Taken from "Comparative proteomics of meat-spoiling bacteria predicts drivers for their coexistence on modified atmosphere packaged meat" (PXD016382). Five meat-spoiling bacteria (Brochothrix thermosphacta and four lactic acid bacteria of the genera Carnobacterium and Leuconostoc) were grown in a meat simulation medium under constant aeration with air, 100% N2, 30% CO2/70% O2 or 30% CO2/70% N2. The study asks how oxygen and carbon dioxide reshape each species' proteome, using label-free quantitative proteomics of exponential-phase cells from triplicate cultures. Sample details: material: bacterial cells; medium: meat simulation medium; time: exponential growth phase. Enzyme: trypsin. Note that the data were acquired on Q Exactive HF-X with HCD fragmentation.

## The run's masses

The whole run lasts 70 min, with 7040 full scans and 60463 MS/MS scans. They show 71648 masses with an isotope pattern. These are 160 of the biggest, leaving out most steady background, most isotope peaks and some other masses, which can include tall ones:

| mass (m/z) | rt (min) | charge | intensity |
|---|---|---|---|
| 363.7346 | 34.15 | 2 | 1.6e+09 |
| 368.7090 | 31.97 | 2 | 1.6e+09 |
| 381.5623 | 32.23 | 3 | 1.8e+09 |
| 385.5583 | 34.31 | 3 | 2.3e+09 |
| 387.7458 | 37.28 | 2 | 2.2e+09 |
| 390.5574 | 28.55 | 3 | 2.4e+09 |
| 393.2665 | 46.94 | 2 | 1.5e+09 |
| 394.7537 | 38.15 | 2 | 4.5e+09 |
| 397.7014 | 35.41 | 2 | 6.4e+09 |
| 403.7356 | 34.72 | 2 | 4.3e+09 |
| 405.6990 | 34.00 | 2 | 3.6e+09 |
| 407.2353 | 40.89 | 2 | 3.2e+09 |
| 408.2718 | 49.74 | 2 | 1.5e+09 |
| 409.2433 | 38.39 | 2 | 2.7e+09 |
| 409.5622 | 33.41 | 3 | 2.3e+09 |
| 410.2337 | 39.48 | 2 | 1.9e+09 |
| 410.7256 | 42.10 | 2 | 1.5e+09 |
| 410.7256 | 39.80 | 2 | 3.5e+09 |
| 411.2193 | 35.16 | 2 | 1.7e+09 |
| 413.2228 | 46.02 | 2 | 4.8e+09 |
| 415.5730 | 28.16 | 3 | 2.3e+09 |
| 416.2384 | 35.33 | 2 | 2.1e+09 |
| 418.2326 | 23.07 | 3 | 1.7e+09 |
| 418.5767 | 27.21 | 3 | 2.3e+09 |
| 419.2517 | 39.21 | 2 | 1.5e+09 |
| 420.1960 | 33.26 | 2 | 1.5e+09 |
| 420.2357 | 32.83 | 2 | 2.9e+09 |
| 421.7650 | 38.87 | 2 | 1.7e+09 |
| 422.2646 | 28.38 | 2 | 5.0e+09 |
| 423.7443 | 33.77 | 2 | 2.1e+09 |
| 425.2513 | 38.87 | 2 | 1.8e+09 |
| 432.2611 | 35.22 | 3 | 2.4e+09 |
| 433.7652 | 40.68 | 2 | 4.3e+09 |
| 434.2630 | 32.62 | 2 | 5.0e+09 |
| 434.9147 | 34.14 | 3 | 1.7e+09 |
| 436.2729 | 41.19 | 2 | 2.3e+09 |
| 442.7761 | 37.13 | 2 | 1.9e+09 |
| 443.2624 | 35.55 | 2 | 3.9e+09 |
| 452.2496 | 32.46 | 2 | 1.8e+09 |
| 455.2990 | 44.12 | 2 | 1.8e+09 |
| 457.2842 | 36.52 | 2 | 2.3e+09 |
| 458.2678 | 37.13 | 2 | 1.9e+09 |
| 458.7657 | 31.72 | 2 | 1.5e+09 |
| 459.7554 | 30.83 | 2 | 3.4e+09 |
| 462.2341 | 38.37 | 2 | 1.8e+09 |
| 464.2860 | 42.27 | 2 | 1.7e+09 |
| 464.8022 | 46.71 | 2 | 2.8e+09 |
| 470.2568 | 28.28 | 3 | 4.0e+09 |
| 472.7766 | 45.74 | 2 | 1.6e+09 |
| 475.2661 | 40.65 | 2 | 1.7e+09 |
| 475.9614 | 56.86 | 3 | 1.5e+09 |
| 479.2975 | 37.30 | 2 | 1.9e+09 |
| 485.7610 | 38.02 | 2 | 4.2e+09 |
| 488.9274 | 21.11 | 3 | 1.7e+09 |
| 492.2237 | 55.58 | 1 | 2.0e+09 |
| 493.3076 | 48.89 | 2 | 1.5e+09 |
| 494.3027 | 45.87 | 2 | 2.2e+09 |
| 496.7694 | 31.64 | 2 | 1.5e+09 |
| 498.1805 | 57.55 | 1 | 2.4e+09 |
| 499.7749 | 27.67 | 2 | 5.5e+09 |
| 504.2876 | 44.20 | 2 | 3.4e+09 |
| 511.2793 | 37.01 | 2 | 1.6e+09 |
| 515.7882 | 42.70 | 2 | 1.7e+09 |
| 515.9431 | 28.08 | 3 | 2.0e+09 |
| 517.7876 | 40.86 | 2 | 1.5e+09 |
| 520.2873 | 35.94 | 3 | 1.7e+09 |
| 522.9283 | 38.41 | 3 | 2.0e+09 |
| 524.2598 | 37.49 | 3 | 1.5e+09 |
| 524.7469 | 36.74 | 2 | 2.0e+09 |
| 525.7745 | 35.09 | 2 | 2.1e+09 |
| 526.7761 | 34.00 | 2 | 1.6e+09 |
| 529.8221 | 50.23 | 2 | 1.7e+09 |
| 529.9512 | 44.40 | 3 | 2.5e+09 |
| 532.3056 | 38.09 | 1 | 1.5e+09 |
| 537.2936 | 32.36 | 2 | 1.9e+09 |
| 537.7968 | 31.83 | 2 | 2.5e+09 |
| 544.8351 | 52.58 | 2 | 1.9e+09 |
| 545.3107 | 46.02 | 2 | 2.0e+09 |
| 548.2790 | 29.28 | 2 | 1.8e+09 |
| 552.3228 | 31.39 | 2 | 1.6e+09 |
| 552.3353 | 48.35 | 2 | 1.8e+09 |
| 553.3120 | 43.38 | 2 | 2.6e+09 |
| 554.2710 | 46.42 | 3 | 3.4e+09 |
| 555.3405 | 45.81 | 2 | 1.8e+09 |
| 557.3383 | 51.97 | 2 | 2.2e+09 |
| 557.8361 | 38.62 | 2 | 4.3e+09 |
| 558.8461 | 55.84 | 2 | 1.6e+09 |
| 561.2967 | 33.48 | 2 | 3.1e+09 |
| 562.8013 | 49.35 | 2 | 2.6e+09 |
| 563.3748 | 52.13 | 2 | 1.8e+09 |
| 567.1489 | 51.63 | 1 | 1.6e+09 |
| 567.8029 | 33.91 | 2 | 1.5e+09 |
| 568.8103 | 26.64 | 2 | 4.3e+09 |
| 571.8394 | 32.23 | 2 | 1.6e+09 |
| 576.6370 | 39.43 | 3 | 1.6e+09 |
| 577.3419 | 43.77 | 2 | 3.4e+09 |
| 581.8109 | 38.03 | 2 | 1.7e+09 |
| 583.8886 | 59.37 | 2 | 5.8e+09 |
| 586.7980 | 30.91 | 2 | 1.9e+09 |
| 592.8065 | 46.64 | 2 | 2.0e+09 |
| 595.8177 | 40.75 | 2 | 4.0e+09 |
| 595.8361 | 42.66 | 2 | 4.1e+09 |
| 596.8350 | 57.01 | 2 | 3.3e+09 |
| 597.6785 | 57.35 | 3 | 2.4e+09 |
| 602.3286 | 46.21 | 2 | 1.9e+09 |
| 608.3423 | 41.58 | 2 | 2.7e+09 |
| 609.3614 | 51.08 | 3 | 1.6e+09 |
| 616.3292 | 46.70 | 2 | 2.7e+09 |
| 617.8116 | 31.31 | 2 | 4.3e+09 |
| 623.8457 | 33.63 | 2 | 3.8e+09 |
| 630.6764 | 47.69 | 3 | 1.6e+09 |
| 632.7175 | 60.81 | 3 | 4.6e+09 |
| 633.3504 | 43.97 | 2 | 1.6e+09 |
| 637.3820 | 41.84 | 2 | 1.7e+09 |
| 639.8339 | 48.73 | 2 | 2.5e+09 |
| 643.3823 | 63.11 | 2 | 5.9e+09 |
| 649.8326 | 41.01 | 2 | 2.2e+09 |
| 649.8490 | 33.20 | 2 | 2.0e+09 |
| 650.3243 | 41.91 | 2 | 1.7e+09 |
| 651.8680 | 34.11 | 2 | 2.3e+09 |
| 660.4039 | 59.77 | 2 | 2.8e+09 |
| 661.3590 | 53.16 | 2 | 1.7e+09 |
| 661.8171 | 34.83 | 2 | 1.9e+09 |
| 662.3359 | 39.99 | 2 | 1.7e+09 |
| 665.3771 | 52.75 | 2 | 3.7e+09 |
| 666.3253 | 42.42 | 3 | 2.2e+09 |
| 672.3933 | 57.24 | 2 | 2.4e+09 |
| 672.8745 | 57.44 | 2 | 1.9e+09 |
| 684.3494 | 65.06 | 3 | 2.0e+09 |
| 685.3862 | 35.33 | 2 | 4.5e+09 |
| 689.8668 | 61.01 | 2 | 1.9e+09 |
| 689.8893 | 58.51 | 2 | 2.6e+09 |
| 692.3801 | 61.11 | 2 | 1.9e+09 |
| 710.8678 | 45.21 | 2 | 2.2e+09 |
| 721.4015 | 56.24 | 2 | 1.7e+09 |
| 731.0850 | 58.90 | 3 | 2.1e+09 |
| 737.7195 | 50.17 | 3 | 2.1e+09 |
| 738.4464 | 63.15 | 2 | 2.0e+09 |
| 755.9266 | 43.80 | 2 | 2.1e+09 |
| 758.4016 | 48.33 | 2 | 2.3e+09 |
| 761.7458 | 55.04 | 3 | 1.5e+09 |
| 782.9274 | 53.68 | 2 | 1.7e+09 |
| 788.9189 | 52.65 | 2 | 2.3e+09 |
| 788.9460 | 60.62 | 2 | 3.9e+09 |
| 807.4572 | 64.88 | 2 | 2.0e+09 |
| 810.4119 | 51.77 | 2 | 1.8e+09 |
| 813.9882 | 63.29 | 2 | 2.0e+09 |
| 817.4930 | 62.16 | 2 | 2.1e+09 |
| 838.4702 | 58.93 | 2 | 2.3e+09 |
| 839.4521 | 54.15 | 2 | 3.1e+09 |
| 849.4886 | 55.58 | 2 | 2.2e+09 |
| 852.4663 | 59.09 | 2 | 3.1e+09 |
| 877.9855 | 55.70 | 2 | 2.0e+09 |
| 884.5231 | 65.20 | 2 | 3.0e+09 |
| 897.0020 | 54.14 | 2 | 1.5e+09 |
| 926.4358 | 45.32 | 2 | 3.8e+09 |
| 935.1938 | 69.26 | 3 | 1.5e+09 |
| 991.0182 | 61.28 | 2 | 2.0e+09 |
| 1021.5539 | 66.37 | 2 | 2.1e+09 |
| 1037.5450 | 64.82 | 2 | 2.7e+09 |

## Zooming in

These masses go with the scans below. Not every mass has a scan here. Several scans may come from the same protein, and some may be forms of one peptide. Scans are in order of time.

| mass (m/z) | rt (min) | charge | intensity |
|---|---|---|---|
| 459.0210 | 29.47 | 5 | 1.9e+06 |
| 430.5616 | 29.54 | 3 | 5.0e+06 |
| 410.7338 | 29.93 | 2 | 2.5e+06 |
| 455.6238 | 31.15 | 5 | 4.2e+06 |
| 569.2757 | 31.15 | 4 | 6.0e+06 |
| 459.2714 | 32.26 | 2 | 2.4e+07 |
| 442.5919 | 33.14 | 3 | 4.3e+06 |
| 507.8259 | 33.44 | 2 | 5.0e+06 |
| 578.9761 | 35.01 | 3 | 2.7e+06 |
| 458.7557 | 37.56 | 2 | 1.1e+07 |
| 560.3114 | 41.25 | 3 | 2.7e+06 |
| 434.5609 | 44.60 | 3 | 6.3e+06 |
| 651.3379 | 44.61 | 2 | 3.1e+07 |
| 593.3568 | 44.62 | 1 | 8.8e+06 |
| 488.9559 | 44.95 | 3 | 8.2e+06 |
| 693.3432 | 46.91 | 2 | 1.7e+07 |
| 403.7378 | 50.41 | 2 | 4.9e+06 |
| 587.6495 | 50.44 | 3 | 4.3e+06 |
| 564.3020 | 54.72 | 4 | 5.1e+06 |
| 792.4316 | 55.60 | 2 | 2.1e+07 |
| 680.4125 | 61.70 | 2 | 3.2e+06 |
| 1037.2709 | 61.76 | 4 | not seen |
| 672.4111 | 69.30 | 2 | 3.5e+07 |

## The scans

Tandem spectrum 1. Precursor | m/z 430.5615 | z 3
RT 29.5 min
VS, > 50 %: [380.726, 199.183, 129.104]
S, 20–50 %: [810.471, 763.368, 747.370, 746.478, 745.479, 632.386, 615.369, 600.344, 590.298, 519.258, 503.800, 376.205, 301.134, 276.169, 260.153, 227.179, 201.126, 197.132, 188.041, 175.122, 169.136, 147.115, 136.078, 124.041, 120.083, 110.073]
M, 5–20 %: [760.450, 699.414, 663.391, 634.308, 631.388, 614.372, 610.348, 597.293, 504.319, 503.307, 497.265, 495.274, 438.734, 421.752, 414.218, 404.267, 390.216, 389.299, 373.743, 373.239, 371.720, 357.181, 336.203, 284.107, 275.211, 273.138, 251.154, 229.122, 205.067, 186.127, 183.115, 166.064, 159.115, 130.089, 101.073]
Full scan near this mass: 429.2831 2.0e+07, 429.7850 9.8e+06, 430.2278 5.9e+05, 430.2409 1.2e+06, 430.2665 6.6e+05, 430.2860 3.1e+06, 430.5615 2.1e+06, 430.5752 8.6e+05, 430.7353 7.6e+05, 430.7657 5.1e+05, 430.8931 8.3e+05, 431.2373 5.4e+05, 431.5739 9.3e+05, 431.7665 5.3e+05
Sequences that fit:
#1 YHLIEDDKTR (prob. 0.99)
Fragment assignments:
imm(H): 110.073
imm(Y): 136.078
y1: 175.122
y4^2: 260.153
a2: 273.138
y2: 276.169
b2: 301.134
y9^3: 376.205
y3: 404.267
b3: 414.218
y7^2: 438.734
y8^2: 495.274
y6: 763.368

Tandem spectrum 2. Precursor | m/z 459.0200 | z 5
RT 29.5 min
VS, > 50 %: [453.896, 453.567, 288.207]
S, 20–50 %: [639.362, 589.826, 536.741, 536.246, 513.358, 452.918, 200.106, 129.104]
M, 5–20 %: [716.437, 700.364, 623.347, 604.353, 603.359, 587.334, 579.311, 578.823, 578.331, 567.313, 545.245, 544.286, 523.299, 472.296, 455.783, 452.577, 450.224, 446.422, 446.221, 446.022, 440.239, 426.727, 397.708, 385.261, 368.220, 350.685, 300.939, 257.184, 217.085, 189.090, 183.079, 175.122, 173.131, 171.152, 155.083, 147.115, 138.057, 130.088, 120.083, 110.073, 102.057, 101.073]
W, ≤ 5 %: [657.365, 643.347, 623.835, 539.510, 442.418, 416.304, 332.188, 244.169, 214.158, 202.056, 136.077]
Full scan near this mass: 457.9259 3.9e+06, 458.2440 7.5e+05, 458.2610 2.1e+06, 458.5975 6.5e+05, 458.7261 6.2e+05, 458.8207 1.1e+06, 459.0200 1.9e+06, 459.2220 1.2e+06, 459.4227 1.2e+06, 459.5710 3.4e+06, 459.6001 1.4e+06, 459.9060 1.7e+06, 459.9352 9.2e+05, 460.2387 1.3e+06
Sequences that fit:
#1 AM[Oxidation]EDHENSEEGKAGFEPLRK via the M+1 peak (prob. 0.30)
#2 something else (prob. 0.70)
Fragment assignments:
imm(E): 102.057
imm(H): 110.073
imm(F): 120.083
y1-H2O: 129.104
y1-NH3: 130.088
y1: 147.115
b2-CH4SO: 155.083
y4^2: 257.184
y10^3: 368.220
y3: 416.304
p-CH4SO^5: 446.022
p-CH4SO^5 iso1: 446.221
p-CH4SO^5 iso2: 446.422
y4: 513.358

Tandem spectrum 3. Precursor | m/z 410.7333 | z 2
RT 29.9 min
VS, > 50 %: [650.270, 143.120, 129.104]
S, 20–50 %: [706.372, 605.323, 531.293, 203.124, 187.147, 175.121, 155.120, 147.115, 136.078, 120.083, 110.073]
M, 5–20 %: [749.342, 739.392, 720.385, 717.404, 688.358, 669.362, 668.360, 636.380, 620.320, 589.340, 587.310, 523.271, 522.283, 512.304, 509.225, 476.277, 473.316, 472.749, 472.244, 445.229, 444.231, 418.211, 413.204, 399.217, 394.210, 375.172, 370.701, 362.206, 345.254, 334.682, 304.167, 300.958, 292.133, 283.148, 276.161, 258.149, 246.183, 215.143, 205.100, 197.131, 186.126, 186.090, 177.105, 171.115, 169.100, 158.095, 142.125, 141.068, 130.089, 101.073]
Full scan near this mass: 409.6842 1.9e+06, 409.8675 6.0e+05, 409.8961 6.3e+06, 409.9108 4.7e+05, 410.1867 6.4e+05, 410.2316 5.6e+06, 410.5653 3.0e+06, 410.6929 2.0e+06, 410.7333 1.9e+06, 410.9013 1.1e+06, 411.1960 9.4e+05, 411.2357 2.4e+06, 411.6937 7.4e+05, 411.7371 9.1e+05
Sequences that fit:
#1 LTESLEK via the M+1 peak (prob. 0.99)
Fragment assignments:
y1-H2O: 129.104
y1-NH3: 130.089
y1: 147.115
a2: 187.147
b2-H2O: 197.131
b2: 215.143
y2-H2O: 258.149
y2: 276.161
b4-H2O: 413.204
y4: 476.277
y5-H2O: 587.310
y5: 605.323
y6-H2O: 688.358
y6: 706.372

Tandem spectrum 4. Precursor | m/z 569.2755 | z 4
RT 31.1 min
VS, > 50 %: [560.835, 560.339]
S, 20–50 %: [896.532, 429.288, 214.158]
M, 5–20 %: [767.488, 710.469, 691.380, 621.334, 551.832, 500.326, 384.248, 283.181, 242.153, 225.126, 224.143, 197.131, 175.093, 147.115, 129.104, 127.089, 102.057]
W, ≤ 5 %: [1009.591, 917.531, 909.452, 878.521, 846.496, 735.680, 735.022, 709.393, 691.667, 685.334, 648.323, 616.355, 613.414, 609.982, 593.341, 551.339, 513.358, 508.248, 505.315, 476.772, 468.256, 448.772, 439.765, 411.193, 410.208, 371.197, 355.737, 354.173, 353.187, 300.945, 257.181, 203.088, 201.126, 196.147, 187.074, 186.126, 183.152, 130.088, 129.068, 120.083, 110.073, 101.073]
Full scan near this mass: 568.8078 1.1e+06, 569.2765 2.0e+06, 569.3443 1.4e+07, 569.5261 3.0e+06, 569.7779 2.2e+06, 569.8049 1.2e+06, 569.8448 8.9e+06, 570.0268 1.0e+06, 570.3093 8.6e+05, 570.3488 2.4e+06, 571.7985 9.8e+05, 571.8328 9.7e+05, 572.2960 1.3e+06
Sequences that fit:
#1 AMEDHENSEEGKAGFEPLRK (prob. 0.90)
Fragment assignments:
imm(E): 102.057
imm(H): 110.073
imm(F): 120.083
y1-H2O: 129.104
y1-NH3: 130.088
y1: 147.115
a2: 175.093
b2: 203.088
y4^2: 257.181
y4: 513.358
y10^2: 551.832
y16^3: 609.982
y11^2: 616.355
y17^3: 648.323
y19^3: 735.022
y7: 846.496
y8: 917.531
Likely also present: QIEGPLAPGKK, charge 2, m/z 569.34; its peaks: b2 242.153, b3 371.197, y4 429.288, y5 500.326, y6 613.414, y7 710.469, y8 767.488, y9 896.532

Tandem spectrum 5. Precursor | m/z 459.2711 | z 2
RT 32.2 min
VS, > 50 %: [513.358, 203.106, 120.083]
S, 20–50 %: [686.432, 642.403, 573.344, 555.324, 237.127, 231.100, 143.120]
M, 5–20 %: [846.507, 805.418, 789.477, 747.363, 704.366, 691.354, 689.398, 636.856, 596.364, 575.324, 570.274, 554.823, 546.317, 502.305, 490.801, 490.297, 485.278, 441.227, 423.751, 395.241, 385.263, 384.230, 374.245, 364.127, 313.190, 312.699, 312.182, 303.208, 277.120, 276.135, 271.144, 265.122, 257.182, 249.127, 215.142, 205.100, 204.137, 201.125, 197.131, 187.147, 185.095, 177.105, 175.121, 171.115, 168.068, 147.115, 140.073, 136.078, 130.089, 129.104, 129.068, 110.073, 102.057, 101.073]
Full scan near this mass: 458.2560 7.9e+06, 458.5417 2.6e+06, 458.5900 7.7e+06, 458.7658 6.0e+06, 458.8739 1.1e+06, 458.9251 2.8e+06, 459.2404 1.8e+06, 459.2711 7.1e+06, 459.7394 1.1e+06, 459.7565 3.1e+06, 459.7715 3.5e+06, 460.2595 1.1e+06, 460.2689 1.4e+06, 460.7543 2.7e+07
Compared with scan 4, this peptide measures about 1356.55 Da lighter. Recurring here: that scan's y1, y4 and y4^2.
Sequences that fit:
#1 AGFEPLRK (prob. 0.98)
Fragment assignments:
a2: 101.073
imm(E): 102.057
imm(F): 120.083
b2: 129.068
y1-H2O: 129.104
y1-NH3: 130.089
y1: 147.115
y4^2: 257.182
b3: 276.135
y5-H2O^2: 312.699
y5-NH3^2: 313.190
y6^2: 395.241
y7^2: 423.751
y4: 513.358
y5: 642.403
y6: 789.477

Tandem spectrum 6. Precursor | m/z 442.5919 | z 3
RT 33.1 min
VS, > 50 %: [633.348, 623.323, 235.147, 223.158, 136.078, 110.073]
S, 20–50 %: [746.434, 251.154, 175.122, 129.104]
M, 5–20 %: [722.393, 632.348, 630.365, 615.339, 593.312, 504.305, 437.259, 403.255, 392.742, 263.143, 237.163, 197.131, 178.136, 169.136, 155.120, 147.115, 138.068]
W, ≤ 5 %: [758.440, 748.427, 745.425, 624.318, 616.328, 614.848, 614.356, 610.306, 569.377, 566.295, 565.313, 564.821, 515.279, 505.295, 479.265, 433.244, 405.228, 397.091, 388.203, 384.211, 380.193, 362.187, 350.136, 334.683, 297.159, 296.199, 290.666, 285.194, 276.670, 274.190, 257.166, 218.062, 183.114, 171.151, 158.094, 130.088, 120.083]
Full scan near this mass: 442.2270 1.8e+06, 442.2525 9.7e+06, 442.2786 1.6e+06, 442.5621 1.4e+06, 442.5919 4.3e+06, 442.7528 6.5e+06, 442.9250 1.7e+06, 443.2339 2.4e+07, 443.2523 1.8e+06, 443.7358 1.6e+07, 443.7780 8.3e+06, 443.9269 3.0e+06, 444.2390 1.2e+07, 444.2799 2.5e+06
Sequences that fit:
#1 PVVFHINENKK via the M+1 peak (prob. 0.60)
#2 something else (prob. 0.40)
Fragment assignments:
imm(H): 110.073
imm(F): 120.083
y1-H2O: 129.104
y1-NH3: 130.088
y1: 147.115
a2: 169.136
b2: 197.131
b5^2: 290.666
b3: 296.199
y7-NH3^2: 433.244
y8^2: 515.279
y9^2: 564.821
y10^2: 614.356
y5: 632.348
y5 iso1: 633.348
y6: 745.425
y6 iso1: 746.434

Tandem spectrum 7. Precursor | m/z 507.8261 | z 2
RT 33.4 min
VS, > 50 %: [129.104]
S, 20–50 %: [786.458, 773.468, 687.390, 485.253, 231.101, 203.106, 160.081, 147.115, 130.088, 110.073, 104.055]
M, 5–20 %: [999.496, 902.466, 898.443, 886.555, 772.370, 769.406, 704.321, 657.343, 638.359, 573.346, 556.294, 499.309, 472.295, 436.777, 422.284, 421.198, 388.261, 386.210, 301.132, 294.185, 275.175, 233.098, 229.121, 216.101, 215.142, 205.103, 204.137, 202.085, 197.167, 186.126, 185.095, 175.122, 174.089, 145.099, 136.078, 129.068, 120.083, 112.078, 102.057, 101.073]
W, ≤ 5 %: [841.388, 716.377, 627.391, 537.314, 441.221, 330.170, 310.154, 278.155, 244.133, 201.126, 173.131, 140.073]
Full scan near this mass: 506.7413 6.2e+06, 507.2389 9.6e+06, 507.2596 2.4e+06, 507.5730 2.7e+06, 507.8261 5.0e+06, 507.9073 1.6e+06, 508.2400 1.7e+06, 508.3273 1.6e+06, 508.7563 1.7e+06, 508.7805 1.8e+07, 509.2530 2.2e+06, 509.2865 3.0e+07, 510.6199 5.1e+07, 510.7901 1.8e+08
Sequences that fit:
#1 KISNAILAGK (prob. 0.90)
Fragment assignments:
y1-H2O: 129.104
y1-NH3: 130.088
y1: 147.115
y2-H2O: 186.126
y2: 204.137
y3: 275.175
y4: 388.261
p-NH3^2: 499.309
b6: 627.391
y8: 773.468
y9: 886.555
Likely also present: MTNSSTEMTDKFK, charge 3, m/z 507.24; its peaks: b2 233.098, y2 294.185, y3 422.284, y4 537.314, y5 638.359, y6 769.406, y7 898.443, y8 999.496

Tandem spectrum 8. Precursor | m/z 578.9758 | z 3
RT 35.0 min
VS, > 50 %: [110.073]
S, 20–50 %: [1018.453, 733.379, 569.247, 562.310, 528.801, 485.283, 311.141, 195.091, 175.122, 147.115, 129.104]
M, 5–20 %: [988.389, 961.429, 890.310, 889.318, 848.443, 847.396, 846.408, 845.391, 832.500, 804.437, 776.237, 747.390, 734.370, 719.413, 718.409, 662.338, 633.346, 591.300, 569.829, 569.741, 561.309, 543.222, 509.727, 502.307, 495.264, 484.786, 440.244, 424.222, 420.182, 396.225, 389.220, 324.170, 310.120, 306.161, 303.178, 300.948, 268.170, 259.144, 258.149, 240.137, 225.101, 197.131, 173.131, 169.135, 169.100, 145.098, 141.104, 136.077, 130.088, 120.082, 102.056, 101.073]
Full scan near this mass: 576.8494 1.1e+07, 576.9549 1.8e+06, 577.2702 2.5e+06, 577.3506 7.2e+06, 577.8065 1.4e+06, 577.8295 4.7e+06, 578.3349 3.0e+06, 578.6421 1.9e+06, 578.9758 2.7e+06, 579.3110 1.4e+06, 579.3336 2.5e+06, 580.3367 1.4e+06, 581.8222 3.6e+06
Sequences that fit:
#1 QKITAENTTNMLNQK via the M+1 peak (prob. 0.90)
Fragment assignments:
a1: 101.073
imm(E): 102.056
b2-H2O^2: 120.082
y1-H2O: 129.104
y1-NH3: 130.088
y1: 147.115
b2-NH3: 240.137
y2-NH3: 258.149
y3: 389.220
y4-NH3: 485.283
y4: 502.307
y5: 633.346
y6: 747.390
y7: 848.443

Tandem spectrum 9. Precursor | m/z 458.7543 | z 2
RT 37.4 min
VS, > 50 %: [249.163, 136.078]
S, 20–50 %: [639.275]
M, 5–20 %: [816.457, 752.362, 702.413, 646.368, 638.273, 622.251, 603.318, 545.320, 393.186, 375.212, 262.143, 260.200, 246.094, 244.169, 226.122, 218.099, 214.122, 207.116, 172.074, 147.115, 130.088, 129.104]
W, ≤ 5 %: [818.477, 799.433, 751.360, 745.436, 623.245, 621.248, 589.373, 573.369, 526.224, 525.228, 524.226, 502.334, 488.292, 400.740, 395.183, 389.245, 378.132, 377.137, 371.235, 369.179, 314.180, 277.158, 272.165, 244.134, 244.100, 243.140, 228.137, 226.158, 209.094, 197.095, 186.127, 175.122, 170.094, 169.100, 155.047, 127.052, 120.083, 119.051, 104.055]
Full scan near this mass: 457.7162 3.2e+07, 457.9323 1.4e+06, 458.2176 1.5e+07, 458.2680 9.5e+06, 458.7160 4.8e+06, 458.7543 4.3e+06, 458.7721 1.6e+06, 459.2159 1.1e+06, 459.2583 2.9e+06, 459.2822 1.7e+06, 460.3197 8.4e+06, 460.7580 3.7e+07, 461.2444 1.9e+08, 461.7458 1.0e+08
Sequences that fit:
#1 GNVTGIMPK (prob. 0.90)
Fragment assignments:
imm(M): 104.055
y1-H2O: 129.104
y1-NH3: 130.088
y1: 147.115
b2-NH3: 155.047
b2: 172.074
y2-H2O: 226.158
y2: 244.169
int TGI: 272.165
int VTGI: 371.235
y3: 375.212
y5: 545.320
y6: 646.368
y7: 745.436
Likely also present: VNEALEIK, charge 2, m/z 458.27; its peaks: b2 214.122, y2 260.200, y3 389.245, y4 502.334, y5 573.369, y6 702.413, y7 816.457

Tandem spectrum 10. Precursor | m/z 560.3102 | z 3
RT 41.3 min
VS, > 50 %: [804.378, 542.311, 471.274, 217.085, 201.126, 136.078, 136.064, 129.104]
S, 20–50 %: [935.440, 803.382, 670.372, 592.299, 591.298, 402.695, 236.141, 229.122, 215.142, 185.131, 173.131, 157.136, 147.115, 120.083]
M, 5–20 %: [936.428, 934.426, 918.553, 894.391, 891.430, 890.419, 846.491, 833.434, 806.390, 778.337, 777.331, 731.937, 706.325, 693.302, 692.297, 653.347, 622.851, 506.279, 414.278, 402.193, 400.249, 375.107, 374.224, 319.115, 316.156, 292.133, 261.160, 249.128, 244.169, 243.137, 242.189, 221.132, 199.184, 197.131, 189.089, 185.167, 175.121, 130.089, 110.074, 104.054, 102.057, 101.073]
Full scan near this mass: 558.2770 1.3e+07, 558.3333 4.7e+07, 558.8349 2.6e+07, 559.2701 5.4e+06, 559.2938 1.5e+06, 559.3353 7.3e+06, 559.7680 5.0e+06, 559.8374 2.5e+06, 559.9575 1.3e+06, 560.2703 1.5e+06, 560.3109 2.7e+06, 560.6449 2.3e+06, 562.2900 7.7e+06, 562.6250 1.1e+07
Sequences that fit:
#1 IKTFIENYQAPQAR (prob. 0.99)
Fragment assignments:
imm(Q): 101.073
imm(E): 102.057
imm(F): 120.083
imm(Y): 136.078
y1: 175.121
y4^2: 236.141
b2: 242.189
y3: 374.224
y4: 471.274
y5: 542.311
b11^2: 653.347
y6: 670.372
y7: 833.434
b7: 846.491

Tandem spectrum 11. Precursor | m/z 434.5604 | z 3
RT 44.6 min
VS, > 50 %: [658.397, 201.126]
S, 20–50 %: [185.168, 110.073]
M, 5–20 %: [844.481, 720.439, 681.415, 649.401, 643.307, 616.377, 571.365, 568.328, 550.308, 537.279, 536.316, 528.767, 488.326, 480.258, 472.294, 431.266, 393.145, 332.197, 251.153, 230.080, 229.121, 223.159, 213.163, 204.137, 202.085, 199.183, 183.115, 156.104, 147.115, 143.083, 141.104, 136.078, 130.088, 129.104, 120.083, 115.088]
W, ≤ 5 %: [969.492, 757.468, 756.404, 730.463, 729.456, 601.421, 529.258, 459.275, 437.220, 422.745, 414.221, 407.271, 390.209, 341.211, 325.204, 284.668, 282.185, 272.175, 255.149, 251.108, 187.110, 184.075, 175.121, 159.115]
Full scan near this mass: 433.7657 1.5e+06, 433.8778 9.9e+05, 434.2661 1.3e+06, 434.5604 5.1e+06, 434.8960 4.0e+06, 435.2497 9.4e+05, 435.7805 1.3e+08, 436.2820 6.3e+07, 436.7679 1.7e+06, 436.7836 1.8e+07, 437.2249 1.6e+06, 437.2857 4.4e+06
Sequences that fit:
#1 DINDYLHVGQK (prob. 0.98)
Fragment assignments:
imm(H): 110.073
y1-H2O: 129.104
y1-NH3: 130.088
imm(Y): 136.078
y1: 147.115
a2: 201.126
b2: 229.121
y5^2: 284.668
y3: 332.197
y6^2: 341.211
int NDY: 393.145
int YLH: 414.221
y7^2: 422.745
y4: 431.266
y8^2: 480.258
y9-NH3^2: 528.767
y9^2: 537.279
y5: 568.328
y6: 681.415
y7: 844.481
Likely also present: HLADLLGK, charge 2, m/z 433.76; its peaks: y2 204.137, b2 251.153, b4 437.220, b5 550.308, y6 616.377, y7 729.456

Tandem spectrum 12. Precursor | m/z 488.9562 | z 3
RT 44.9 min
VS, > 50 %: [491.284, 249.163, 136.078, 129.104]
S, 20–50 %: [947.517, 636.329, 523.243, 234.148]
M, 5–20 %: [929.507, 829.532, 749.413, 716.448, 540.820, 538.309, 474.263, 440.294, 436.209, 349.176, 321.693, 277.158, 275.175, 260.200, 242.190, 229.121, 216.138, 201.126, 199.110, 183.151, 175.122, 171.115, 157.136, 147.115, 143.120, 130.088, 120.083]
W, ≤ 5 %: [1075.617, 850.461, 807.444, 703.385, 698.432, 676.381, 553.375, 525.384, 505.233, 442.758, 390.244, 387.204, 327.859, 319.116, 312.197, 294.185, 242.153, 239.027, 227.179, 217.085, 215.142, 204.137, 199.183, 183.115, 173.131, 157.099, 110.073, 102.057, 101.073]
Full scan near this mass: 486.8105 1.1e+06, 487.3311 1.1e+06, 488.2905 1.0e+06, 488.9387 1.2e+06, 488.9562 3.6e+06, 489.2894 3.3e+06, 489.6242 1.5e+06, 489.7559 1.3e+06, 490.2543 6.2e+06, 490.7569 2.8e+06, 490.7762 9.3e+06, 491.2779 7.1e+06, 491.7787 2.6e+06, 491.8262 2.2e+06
Sequences that fit:
#1 LYIKPTLLSSDSK (prob. 0.99)
Fragment assignments:
y1-H2O: 129.104
y1-NH3: 130.088
imm(Y): 136.078
y1: 147.115
int PT-CO: 171.115
int LS-CO: 173.131
int LS-H2O: 183.115
int PT: 199.110
int LL-CO: 199.183
int LS: 201.126
int TL: 215.142
y2-H2O: 216.138
int LL: 227.179
y2: 234.148
int IK: 242.190
a2: 249.163
b2: 277.158
int PTL-H2O: 294.185
int PTL: 312.197
y3: 349.176
b3: 390.244
y4: 436.209
int IKPT: 440.294
y9^2: 474.263
y5-H2O: 505.233
y5: 523.243
y10^2: 538.309
y6: 636.329
y12^2: 676.381
b6-H2O: 698.432
b6: 716.448
y7: 749.413
b7: 829.532
y8: 850.461
y9-H2O: 929.507
y9: 947.517
y10: 1075.617

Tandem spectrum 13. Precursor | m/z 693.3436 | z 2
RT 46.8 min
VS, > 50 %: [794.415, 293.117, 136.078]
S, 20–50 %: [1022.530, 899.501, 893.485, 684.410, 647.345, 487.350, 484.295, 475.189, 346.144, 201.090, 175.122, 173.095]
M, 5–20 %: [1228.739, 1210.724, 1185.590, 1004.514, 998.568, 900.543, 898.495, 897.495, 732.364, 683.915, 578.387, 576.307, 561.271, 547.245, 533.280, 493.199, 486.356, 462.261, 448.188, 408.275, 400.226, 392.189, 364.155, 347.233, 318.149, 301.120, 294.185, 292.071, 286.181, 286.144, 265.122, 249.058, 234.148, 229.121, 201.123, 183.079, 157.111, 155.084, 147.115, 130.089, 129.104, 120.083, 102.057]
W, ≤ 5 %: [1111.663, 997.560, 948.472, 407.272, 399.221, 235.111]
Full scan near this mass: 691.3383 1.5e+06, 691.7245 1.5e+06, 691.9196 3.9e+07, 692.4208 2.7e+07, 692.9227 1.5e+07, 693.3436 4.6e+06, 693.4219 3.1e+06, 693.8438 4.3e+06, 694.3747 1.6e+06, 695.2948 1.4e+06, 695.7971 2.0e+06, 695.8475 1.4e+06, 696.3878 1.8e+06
Sequences that fit:
#1 EAYEVFANDISK (prob. 0.99)
Fragment assignments:
a1: 102.057
imm(F): 120.083
y1-H2O: 129.104
y1-NH3: 130.089
imm(Y): 136.078
y1: 147.115
a2: 173.095
b2-H2O: 183.079
b2: 201.090
int EV: 229.121
y2: 234.148
int AY: 235.111
int YE-CO: 265.122
int YE: 293.117
int AND: 301.120
b3-H2O: 346.144
y3: 347.233
b3: 364.155
int YEV: 392.189
int FAND: 448.188
y4: 462.261
b4-H2O: 475.189
b4: 493.199
y5: 576.307
y6: 647.345
y7: 794.415
y8: 893.485
y9-H2O: 1004.514
y9: 1022.530
y10: 1185.590

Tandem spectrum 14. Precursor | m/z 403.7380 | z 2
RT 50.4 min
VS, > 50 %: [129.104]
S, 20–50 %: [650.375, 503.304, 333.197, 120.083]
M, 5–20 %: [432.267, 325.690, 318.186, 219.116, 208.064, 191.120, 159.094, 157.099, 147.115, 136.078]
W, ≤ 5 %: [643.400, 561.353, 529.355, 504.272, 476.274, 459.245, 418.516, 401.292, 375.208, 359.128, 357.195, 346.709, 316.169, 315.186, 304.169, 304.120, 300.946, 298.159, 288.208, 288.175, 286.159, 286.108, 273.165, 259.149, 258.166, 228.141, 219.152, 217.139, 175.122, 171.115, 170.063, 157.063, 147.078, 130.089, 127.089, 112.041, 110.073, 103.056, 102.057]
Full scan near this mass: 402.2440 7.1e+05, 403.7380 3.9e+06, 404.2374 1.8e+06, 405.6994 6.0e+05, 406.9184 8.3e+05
Sequences that fit:
#1 GVFAVWK (prob. 0.99)
Fragment assignments:
imm(F): 120.083
a2: 129.104
y1-NH3: 130.089
y1: 147.115
b2: 157.099
imm(W): 159.094
int AV: 171.115
int FA-CO: 191.120
int FA: 219.116
b3-H2O: 286.159
b3: 304.169
y2-H2O: 315.186
y2-NH3: 316.169
int VFA: 318.186
y5^2: 325.690
y2: 333.197
b4-H2O: 357.195
b4: 375.208
y3: 432.267
y4: 503.304
y5: 650.375

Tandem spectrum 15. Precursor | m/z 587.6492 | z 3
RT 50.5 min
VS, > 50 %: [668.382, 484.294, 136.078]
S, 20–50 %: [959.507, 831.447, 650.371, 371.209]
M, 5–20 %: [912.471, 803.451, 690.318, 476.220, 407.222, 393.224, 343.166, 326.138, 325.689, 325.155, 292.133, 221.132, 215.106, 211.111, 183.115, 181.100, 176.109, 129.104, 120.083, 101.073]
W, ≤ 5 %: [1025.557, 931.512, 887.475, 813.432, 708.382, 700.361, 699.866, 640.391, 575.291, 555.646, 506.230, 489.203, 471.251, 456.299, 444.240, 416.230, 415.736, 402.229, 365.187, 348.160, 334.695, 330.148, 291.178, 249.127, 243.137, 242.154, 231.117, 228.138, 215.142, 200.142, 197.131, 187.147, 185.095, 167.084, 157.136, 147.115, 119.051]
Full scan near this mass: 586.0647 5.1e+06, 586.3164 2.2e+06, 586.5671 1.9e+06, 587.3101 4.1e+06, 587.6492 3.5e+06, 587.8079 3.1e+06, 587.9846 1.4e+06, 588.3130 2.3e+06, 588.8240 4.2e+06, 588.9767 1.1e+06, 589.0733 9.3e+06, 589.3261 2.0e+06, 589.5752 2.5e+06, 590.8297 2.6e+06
Sequences that fit:
#1 FTLTGSQLGFNGDFKK via the M+1 peak (prob. 0.75)
#2 something else (prob. 0.25)
Fragment assignments:
imm(Q): 101.073
imm(F): 120.083
y1-H2O: 129.104
y1: 147.115
a2: 221.132
b2-H2O: 231.117
b2: 249.127
y13^2: 699.866
y6: 708.382
b9-H2O: 887.475
y8: 912.471
y9: 1025.557

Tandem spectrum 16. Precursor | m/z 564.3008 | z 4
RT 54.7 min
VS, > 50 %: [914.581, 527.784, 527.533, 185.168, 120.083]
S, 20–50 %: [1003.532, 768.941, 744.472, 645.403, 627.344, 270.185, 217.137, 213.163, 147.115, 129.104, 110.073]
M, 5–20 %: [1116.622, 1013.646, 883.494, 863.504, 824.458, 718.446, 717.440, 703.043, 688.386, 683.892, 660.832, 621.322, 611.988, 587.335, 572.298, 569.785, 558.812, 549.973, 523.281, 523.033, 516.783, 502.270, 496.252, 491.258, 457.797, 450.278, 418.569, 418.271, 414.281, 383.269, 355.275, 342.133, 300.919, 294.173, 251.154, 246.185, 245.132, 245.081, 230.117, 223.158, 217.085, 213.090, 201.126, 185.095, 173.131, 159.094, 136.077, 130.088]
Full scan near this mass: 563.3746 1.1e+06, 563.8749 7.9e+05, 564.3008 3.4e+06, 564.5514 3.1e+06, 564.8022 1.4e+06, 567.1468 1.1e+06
Sequences that fit:
#1 FPDETQGLIHISEVTHGFVK (prob. 0.99)
Fragment assignments:
imm(H): 110.073
imm(F): 120.083
y1-H2O: 129.104
y1-NH3: 130.088
y1: 147.115
a2: 217.137
b2: 245.132
y2: 246.185
y5^2: 294.173
int PDE: 342.133
y11^3: 418.569
y4: 450.278
y9^2: 502.270
y19^4: 527.533
y19^4 iso1: 527.784
y10^2: 558.812
b10^2: 569.785
y5: 587.335
b17^3: 621.322
y11^2: 627.344
y12^2: 683.892
y6: 688.386
y19^3: 703.043
y14^2: 768.941
y15-NH3^2: 824.458
y16^2: 883.494
y9: 1003.532
y10: 1116.622
Likely also present: IVGLVGAVIGTK, charge 2, m/z 563.87; its peaks: b2 213.163, b3 270.185, b4 383.269, y4 418.271, y7 645.403, y8 744.472, y10 914.581, y11 1013.646

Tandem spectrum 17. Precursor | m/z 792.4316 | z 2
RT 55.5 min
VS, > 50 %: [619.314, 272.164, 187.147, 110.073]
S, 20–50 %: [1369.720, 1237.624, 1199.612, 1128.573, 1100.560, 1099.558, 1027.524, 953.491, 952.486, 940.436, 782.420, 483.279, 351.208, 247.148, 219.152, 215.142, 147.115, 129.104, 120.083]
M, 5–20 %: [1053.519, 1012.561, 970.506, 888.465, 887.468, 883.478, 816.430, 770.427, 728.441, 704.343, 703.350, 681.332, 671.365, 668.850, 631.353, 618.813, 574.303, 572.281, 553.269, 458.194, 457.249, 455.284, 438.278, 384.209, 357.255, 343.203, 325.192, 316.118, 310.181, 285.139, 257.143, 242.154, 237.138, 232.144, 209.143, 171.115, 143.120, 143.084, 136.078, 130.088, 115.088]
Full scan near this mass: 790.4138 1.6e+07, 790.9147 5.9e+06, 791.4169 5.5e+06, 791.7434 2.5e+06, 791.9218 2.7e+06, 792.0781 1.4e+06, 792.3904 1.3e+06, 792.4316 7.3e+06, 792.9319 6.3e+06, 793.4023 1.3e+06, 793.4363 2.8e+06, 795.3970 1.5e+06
Sequences that fit:
#1 TIGLATGSTPLDFYK (prob. 0.99)
Fragment assignments:
imm(F): 120.083
y1-H2O: 129.104
y1-NH3: 130.088
imm(Y): 136.078
int IG-CO: 143.120
y1: 147.115
int IG: 171.115
a2: 187.147
b2: 215.142
int GLA: 242.154
b3: 272.164
y2: 310.181
int GLAT: 343.203
b5-H2O: 438.278
y3: 457.249
y4: 572.281
y6: 782.420
y8-H2O: 952.486
y8: 970.506
y9: 1027.524
y10: 1128.573
y11: 1199.612
y13: 1369.720

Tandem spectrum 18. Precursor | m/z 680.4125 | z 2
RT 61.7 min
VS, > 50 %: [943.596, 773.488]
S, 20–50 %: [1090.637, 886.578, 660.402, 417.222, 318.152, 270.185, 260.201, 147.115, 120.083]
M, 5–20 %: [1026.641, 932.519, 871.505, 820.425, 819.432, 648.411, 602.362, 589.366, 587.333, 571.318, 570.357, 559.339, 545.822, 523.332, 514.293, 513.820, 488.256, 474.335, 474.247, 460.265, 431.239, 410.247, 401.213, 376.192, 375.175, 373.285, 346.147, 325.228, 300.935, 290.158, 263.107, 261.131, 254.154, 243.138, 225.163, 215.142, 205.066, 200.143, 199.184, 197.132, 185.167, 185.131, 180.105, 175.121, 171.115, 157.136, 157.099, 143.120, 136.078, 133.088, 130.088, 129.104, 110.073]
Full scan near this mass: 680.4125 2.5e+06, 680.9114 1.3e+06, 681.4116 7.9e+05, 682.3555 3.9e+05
Sequences that fit:
#1 VGLM[Oxidation]GIIADTILK (prob. 0.99)
Fragment assignments:
a2: 129.104
y1-NH3: 130.088
int GL-CO: 143.120
y1: 147.115
b2: 157.099
int IA-CO: 157.136
int GL: 171.115
int IA: 185.131
int TI-H2O: 197.132
int M[Oxidation]G: 205.066
int TI: 215.142
y2: 260.201
int LM[Oxidation]: 261.131
b3: 270.185
int GLM[Oxidation]: 318.152
y3: 373.285
int GLM[Oxidation]G: 375.175
b5-CH4SO: 410.247
b4: 417.222
int LM[Oxidation]GI: 431.239
b5: 474.247
y4: 474.335
y10-CH4SO^2: 513.820
b6-CH4SO: 523.332
y10^2: 545.822
a6: 559.339
b6: 587.333
y5: 589.366
y11^2: 602.362
p-CH4SO^2: 648.411
y6: 660.402
y7: 773.488
y8: 886.578
y9: 943.596
y10-CH4SO: 1026.641
y10: 1090.637

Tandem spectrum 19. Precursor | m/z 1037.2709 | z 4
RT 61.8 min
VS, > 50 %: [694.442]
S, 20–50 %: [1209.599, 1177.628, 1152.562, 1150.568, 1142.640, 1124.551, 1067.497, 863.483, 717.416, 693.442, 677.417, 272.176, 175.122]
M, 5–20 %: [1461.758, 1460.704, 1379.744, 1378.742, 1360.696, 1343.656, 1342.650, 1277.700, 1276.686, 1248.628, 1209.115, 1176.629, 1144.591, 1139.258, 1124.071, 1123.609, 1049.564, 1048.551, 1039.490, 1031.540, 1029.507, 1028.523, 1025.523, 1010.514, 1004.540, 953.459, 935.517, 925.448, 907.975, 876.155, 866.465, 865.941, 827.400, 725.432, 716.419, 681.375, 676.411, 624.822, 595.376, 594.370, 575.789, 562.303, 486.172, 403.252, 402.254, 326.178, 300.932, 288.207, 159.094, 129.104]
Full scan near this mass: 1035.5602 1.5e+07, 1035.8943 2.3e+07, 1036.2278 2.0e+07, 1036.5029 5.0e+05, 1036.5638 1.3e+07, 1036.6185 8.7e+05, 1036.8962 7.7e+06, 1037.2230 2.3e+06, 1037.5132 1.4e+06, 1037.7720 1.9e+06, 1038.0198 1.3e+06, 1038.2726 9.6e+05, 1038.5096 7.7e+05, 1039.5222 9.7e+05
Sequences that fit:
#1 YDKVLDENPLDWQLLGIGGN[Deamidated]GHIGFNEPGASFEGTTQR (prob. 0.30)
#2 YDKVLDENPLDWQLLGIGGNGHIGFN[Deamidated]EPGASFEGTTQR (prob. 0.20)
#3 something else (prob. 0.50)
The doubt is over which residue is modified.
Fragment assignments under the best match:
imm(W): 159.094
y1: 175.122
y5: 562.303
y11^2: 575.789
y8: 925.448
y21^2: 1067.497
y11: 1150.568
b32^3: 1152.562
b22-H2O^2: 1209.599

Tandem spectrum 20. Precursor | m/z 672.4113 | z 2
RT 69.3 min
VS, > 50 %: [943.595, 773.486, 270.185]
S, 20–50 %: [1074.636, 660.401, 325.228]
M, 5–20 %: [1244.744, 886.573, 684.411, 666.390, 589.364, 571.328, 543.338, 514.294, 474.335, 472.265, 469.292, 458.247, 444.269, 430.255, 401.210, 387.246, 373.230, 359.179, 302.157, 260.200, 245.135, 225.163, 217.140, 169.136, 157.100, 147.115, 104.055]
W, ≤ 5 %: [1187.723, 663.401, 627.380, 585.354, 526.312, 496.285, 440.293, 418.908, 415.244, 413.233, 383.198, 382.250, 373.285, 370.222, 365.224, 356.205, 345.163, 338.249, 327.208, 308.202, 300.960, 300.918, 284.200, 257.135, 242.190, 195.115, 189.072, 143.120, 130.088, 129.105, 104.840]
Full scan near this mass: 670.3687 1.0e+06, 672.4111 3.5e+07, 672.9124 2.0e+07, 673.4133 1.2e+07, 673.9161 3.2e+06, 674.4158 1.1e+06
Relative to scan 18, the neutral mass is about 16.00 Da lighter. Shared peaks include that scan's y2, y3, y4, y5, y6, y7, y8 and y9. Moved by the same mass: that scan's b5 to 458.247, y10 to 1074.636.
Sequences that fit:
#1 VGLMGIIADTILK (prob. 0.99)
Fragment assignments:
imm(M): 104.055
a2: 129.105
y1-NH3: 130.088
y1: 147.115
b2: 157.100
int MG: 189.072
int LM-CO: 217.140
a3: 242.190
int LM: 245.135
y2: 260.200
b3: 270.185
int GII: 284.200
int GLM: 302.157
int GLMG: 359.179
y3: 373.285
y7^2: 387.246
int IADT: 401.210
int LMGI: 415.244
a5: 430.255
b5: 458.247
y4: 474.335
y11-H2O^2: 585.354
y5: 589.364
y6: 660.401
p-H2O^2: 663.401
y7: 773.486
y8: 886.573
y9: 943.595
y10: 1074.636
y11: 1187.723
y12: 1244.744

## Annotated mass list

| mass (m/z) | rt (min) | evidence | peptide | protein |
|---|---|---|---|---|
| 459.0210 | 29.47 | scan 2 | AM[Oxidation]EDHENSEEGKAGFEPLRK via the M+1 peak (only a guess) | Putative RNA degradation protein putative phosphorylase or nucleotidyl transferase (A0A1D2KG50), if the peptide is right |
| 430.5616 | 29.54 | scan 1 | YHLIEDDKTR | L,D-TPase catalytic domain-containing protein (A0A2X0QY02) |
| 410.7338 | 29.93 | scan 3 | LTESLEK via the M+1 peak | L,D-TPase catalytic domain-containing protein (A0A2X0QY02) |
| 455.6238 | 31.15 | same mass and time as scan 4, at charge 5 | AMEDHENSEEGKAGFEPLRK | Putative RNA degradation protein putative phosphorylase or nucleotidyl transferase (A0A1D2KG50) |
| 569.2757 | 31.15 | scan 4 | AMEDHENSEEGKAGFEPLRK | Putative RNA degradation protein putative phosphorylase or nucleotidyl transferase (A0A1D2KG50) |
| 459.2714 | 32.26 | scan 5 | AGFEPLRK | Putative RNA degradation protein putative phosphorylase or nucleotidyl transferase (A0A1D2KG50) |
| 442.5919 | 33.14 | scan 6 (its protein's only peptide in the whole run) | PVVFHINENKK via the M+1 peak (uncertain) | Uncharacterized protein (A0A1D2KV13), if the peptide is right (rests on one peptide) |
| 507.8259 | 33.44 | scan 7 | KISNAILAGK | L,D-TPase catalytic domain-containing protein (A0A2X0QY02) |
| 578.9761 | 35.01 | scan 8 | QKITAENTTNMLNQK via the M+1 peak | L,D-TPase catalytic domain-containing protein (A0A2X0QY02) |
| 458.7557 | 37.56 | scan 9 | GNVTGIMPK | Cytokinin riboside 5'-monophosphate phosphoribohydrolase (A0A1D2KTI9) |
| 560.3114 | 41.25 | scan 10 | IKTFIENYQAPQAR | Cytokinin riboside 5'-monophosphate phosphoribohydrolase (A0A1D2KTI9) |
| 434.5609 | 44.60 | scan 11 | DINDYLHVGQK | Putative RNA degradation protein putative phosphorylase or nucleotidyl transferase (A0A1D2KG50) |
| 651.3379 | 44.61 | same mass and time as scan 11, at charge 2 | DINDYLHVGQK | Putative RNA degradation protein putative phosphorylase or nucleotidyl transferase (A0A1D2KG50) |
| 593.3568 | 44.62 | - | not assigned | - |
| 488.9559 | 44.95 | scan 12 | LYIKPTLLSSDSK | L,D-TPase catalytic domain-containing protein (A0A2X0QY02) |
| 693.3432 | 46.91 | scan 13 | EAYEVFANDISK | nagB |
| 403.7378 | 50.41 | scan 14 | GVFAVWK | L,D-TPase catalytic domain-containing protein (A0A2X0QY02) |
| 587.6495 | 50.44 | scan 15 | FTLTGSQLGFNGDFKK via the M+1 peak (uncertain) | L,D-TPase catalytic domain-containing protein (A0A2X0QY02), if the peptide is right |
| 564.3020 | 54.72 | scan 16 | FPDETQGLIHISEVTHGFVK | Putative RNA degradation protein putative phosphorylase or nucleotidyl transferase (A0A1D2KG50) |
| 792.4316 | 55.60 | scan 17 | TIGLATGSTPLDFYK | nagB |
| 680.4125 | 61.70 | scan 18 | VGLM[Oxidation]GIIADTILK | Cytokinin riboside 5'-monophosphate phosphoribohydrolase (A0A1D2KTI9) |
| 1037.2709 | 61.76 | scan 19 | YDKVLDENPLDWQLLGIGGN[Deamidated]GHIGFNEPGASFEGTTQR (only a guess) | nagB, if the peptide is right |
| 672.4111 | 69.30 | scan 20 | VGLMGIIADTILK | Cytokinin riboside 5'-monophosphate phosphoribohydrolase (A0A1D2KTI9) |

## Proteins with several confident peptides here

- Scans 1, 3, 7, 8, 12 and 14: 6 peptides of L,D-TPase catalytic domain-containing protein (BTBSAS_40101, A0A2X0QY02). These scans cover residues 63-72, 110-124, 191-210, 302-311 and 373-379 of its 454 residues. Scan 15 may belong here too.
- Scans 4, 5, 11 and 16: 4 peptides of Putative RNA degradation protein putative phosphorylase or nucleotidyl transferase (BTBSAS_220002, A0A1D2KG50). These scans cover residues 26-56 and 77-96 of its 113 residues. Scan 2 may belong here too.
- Scans 9, 10, 18 and 20: 3 peptides of Cytokinin riboside 5'-monophosphate phosphoribohydrolase (CNY62_05865, A0A1D2KTI9). These scans cover residues 43-55, 58-66 and 172-185 of its 188 residues.
- Scans 13 and 17: 2 peptides of Glucosamine-6-phosphate deaminase (nagB, A0A1D2KWV1). These scans cover residues 15-26 and 31-45 of its 236 residues. Scan 19 may belong here too.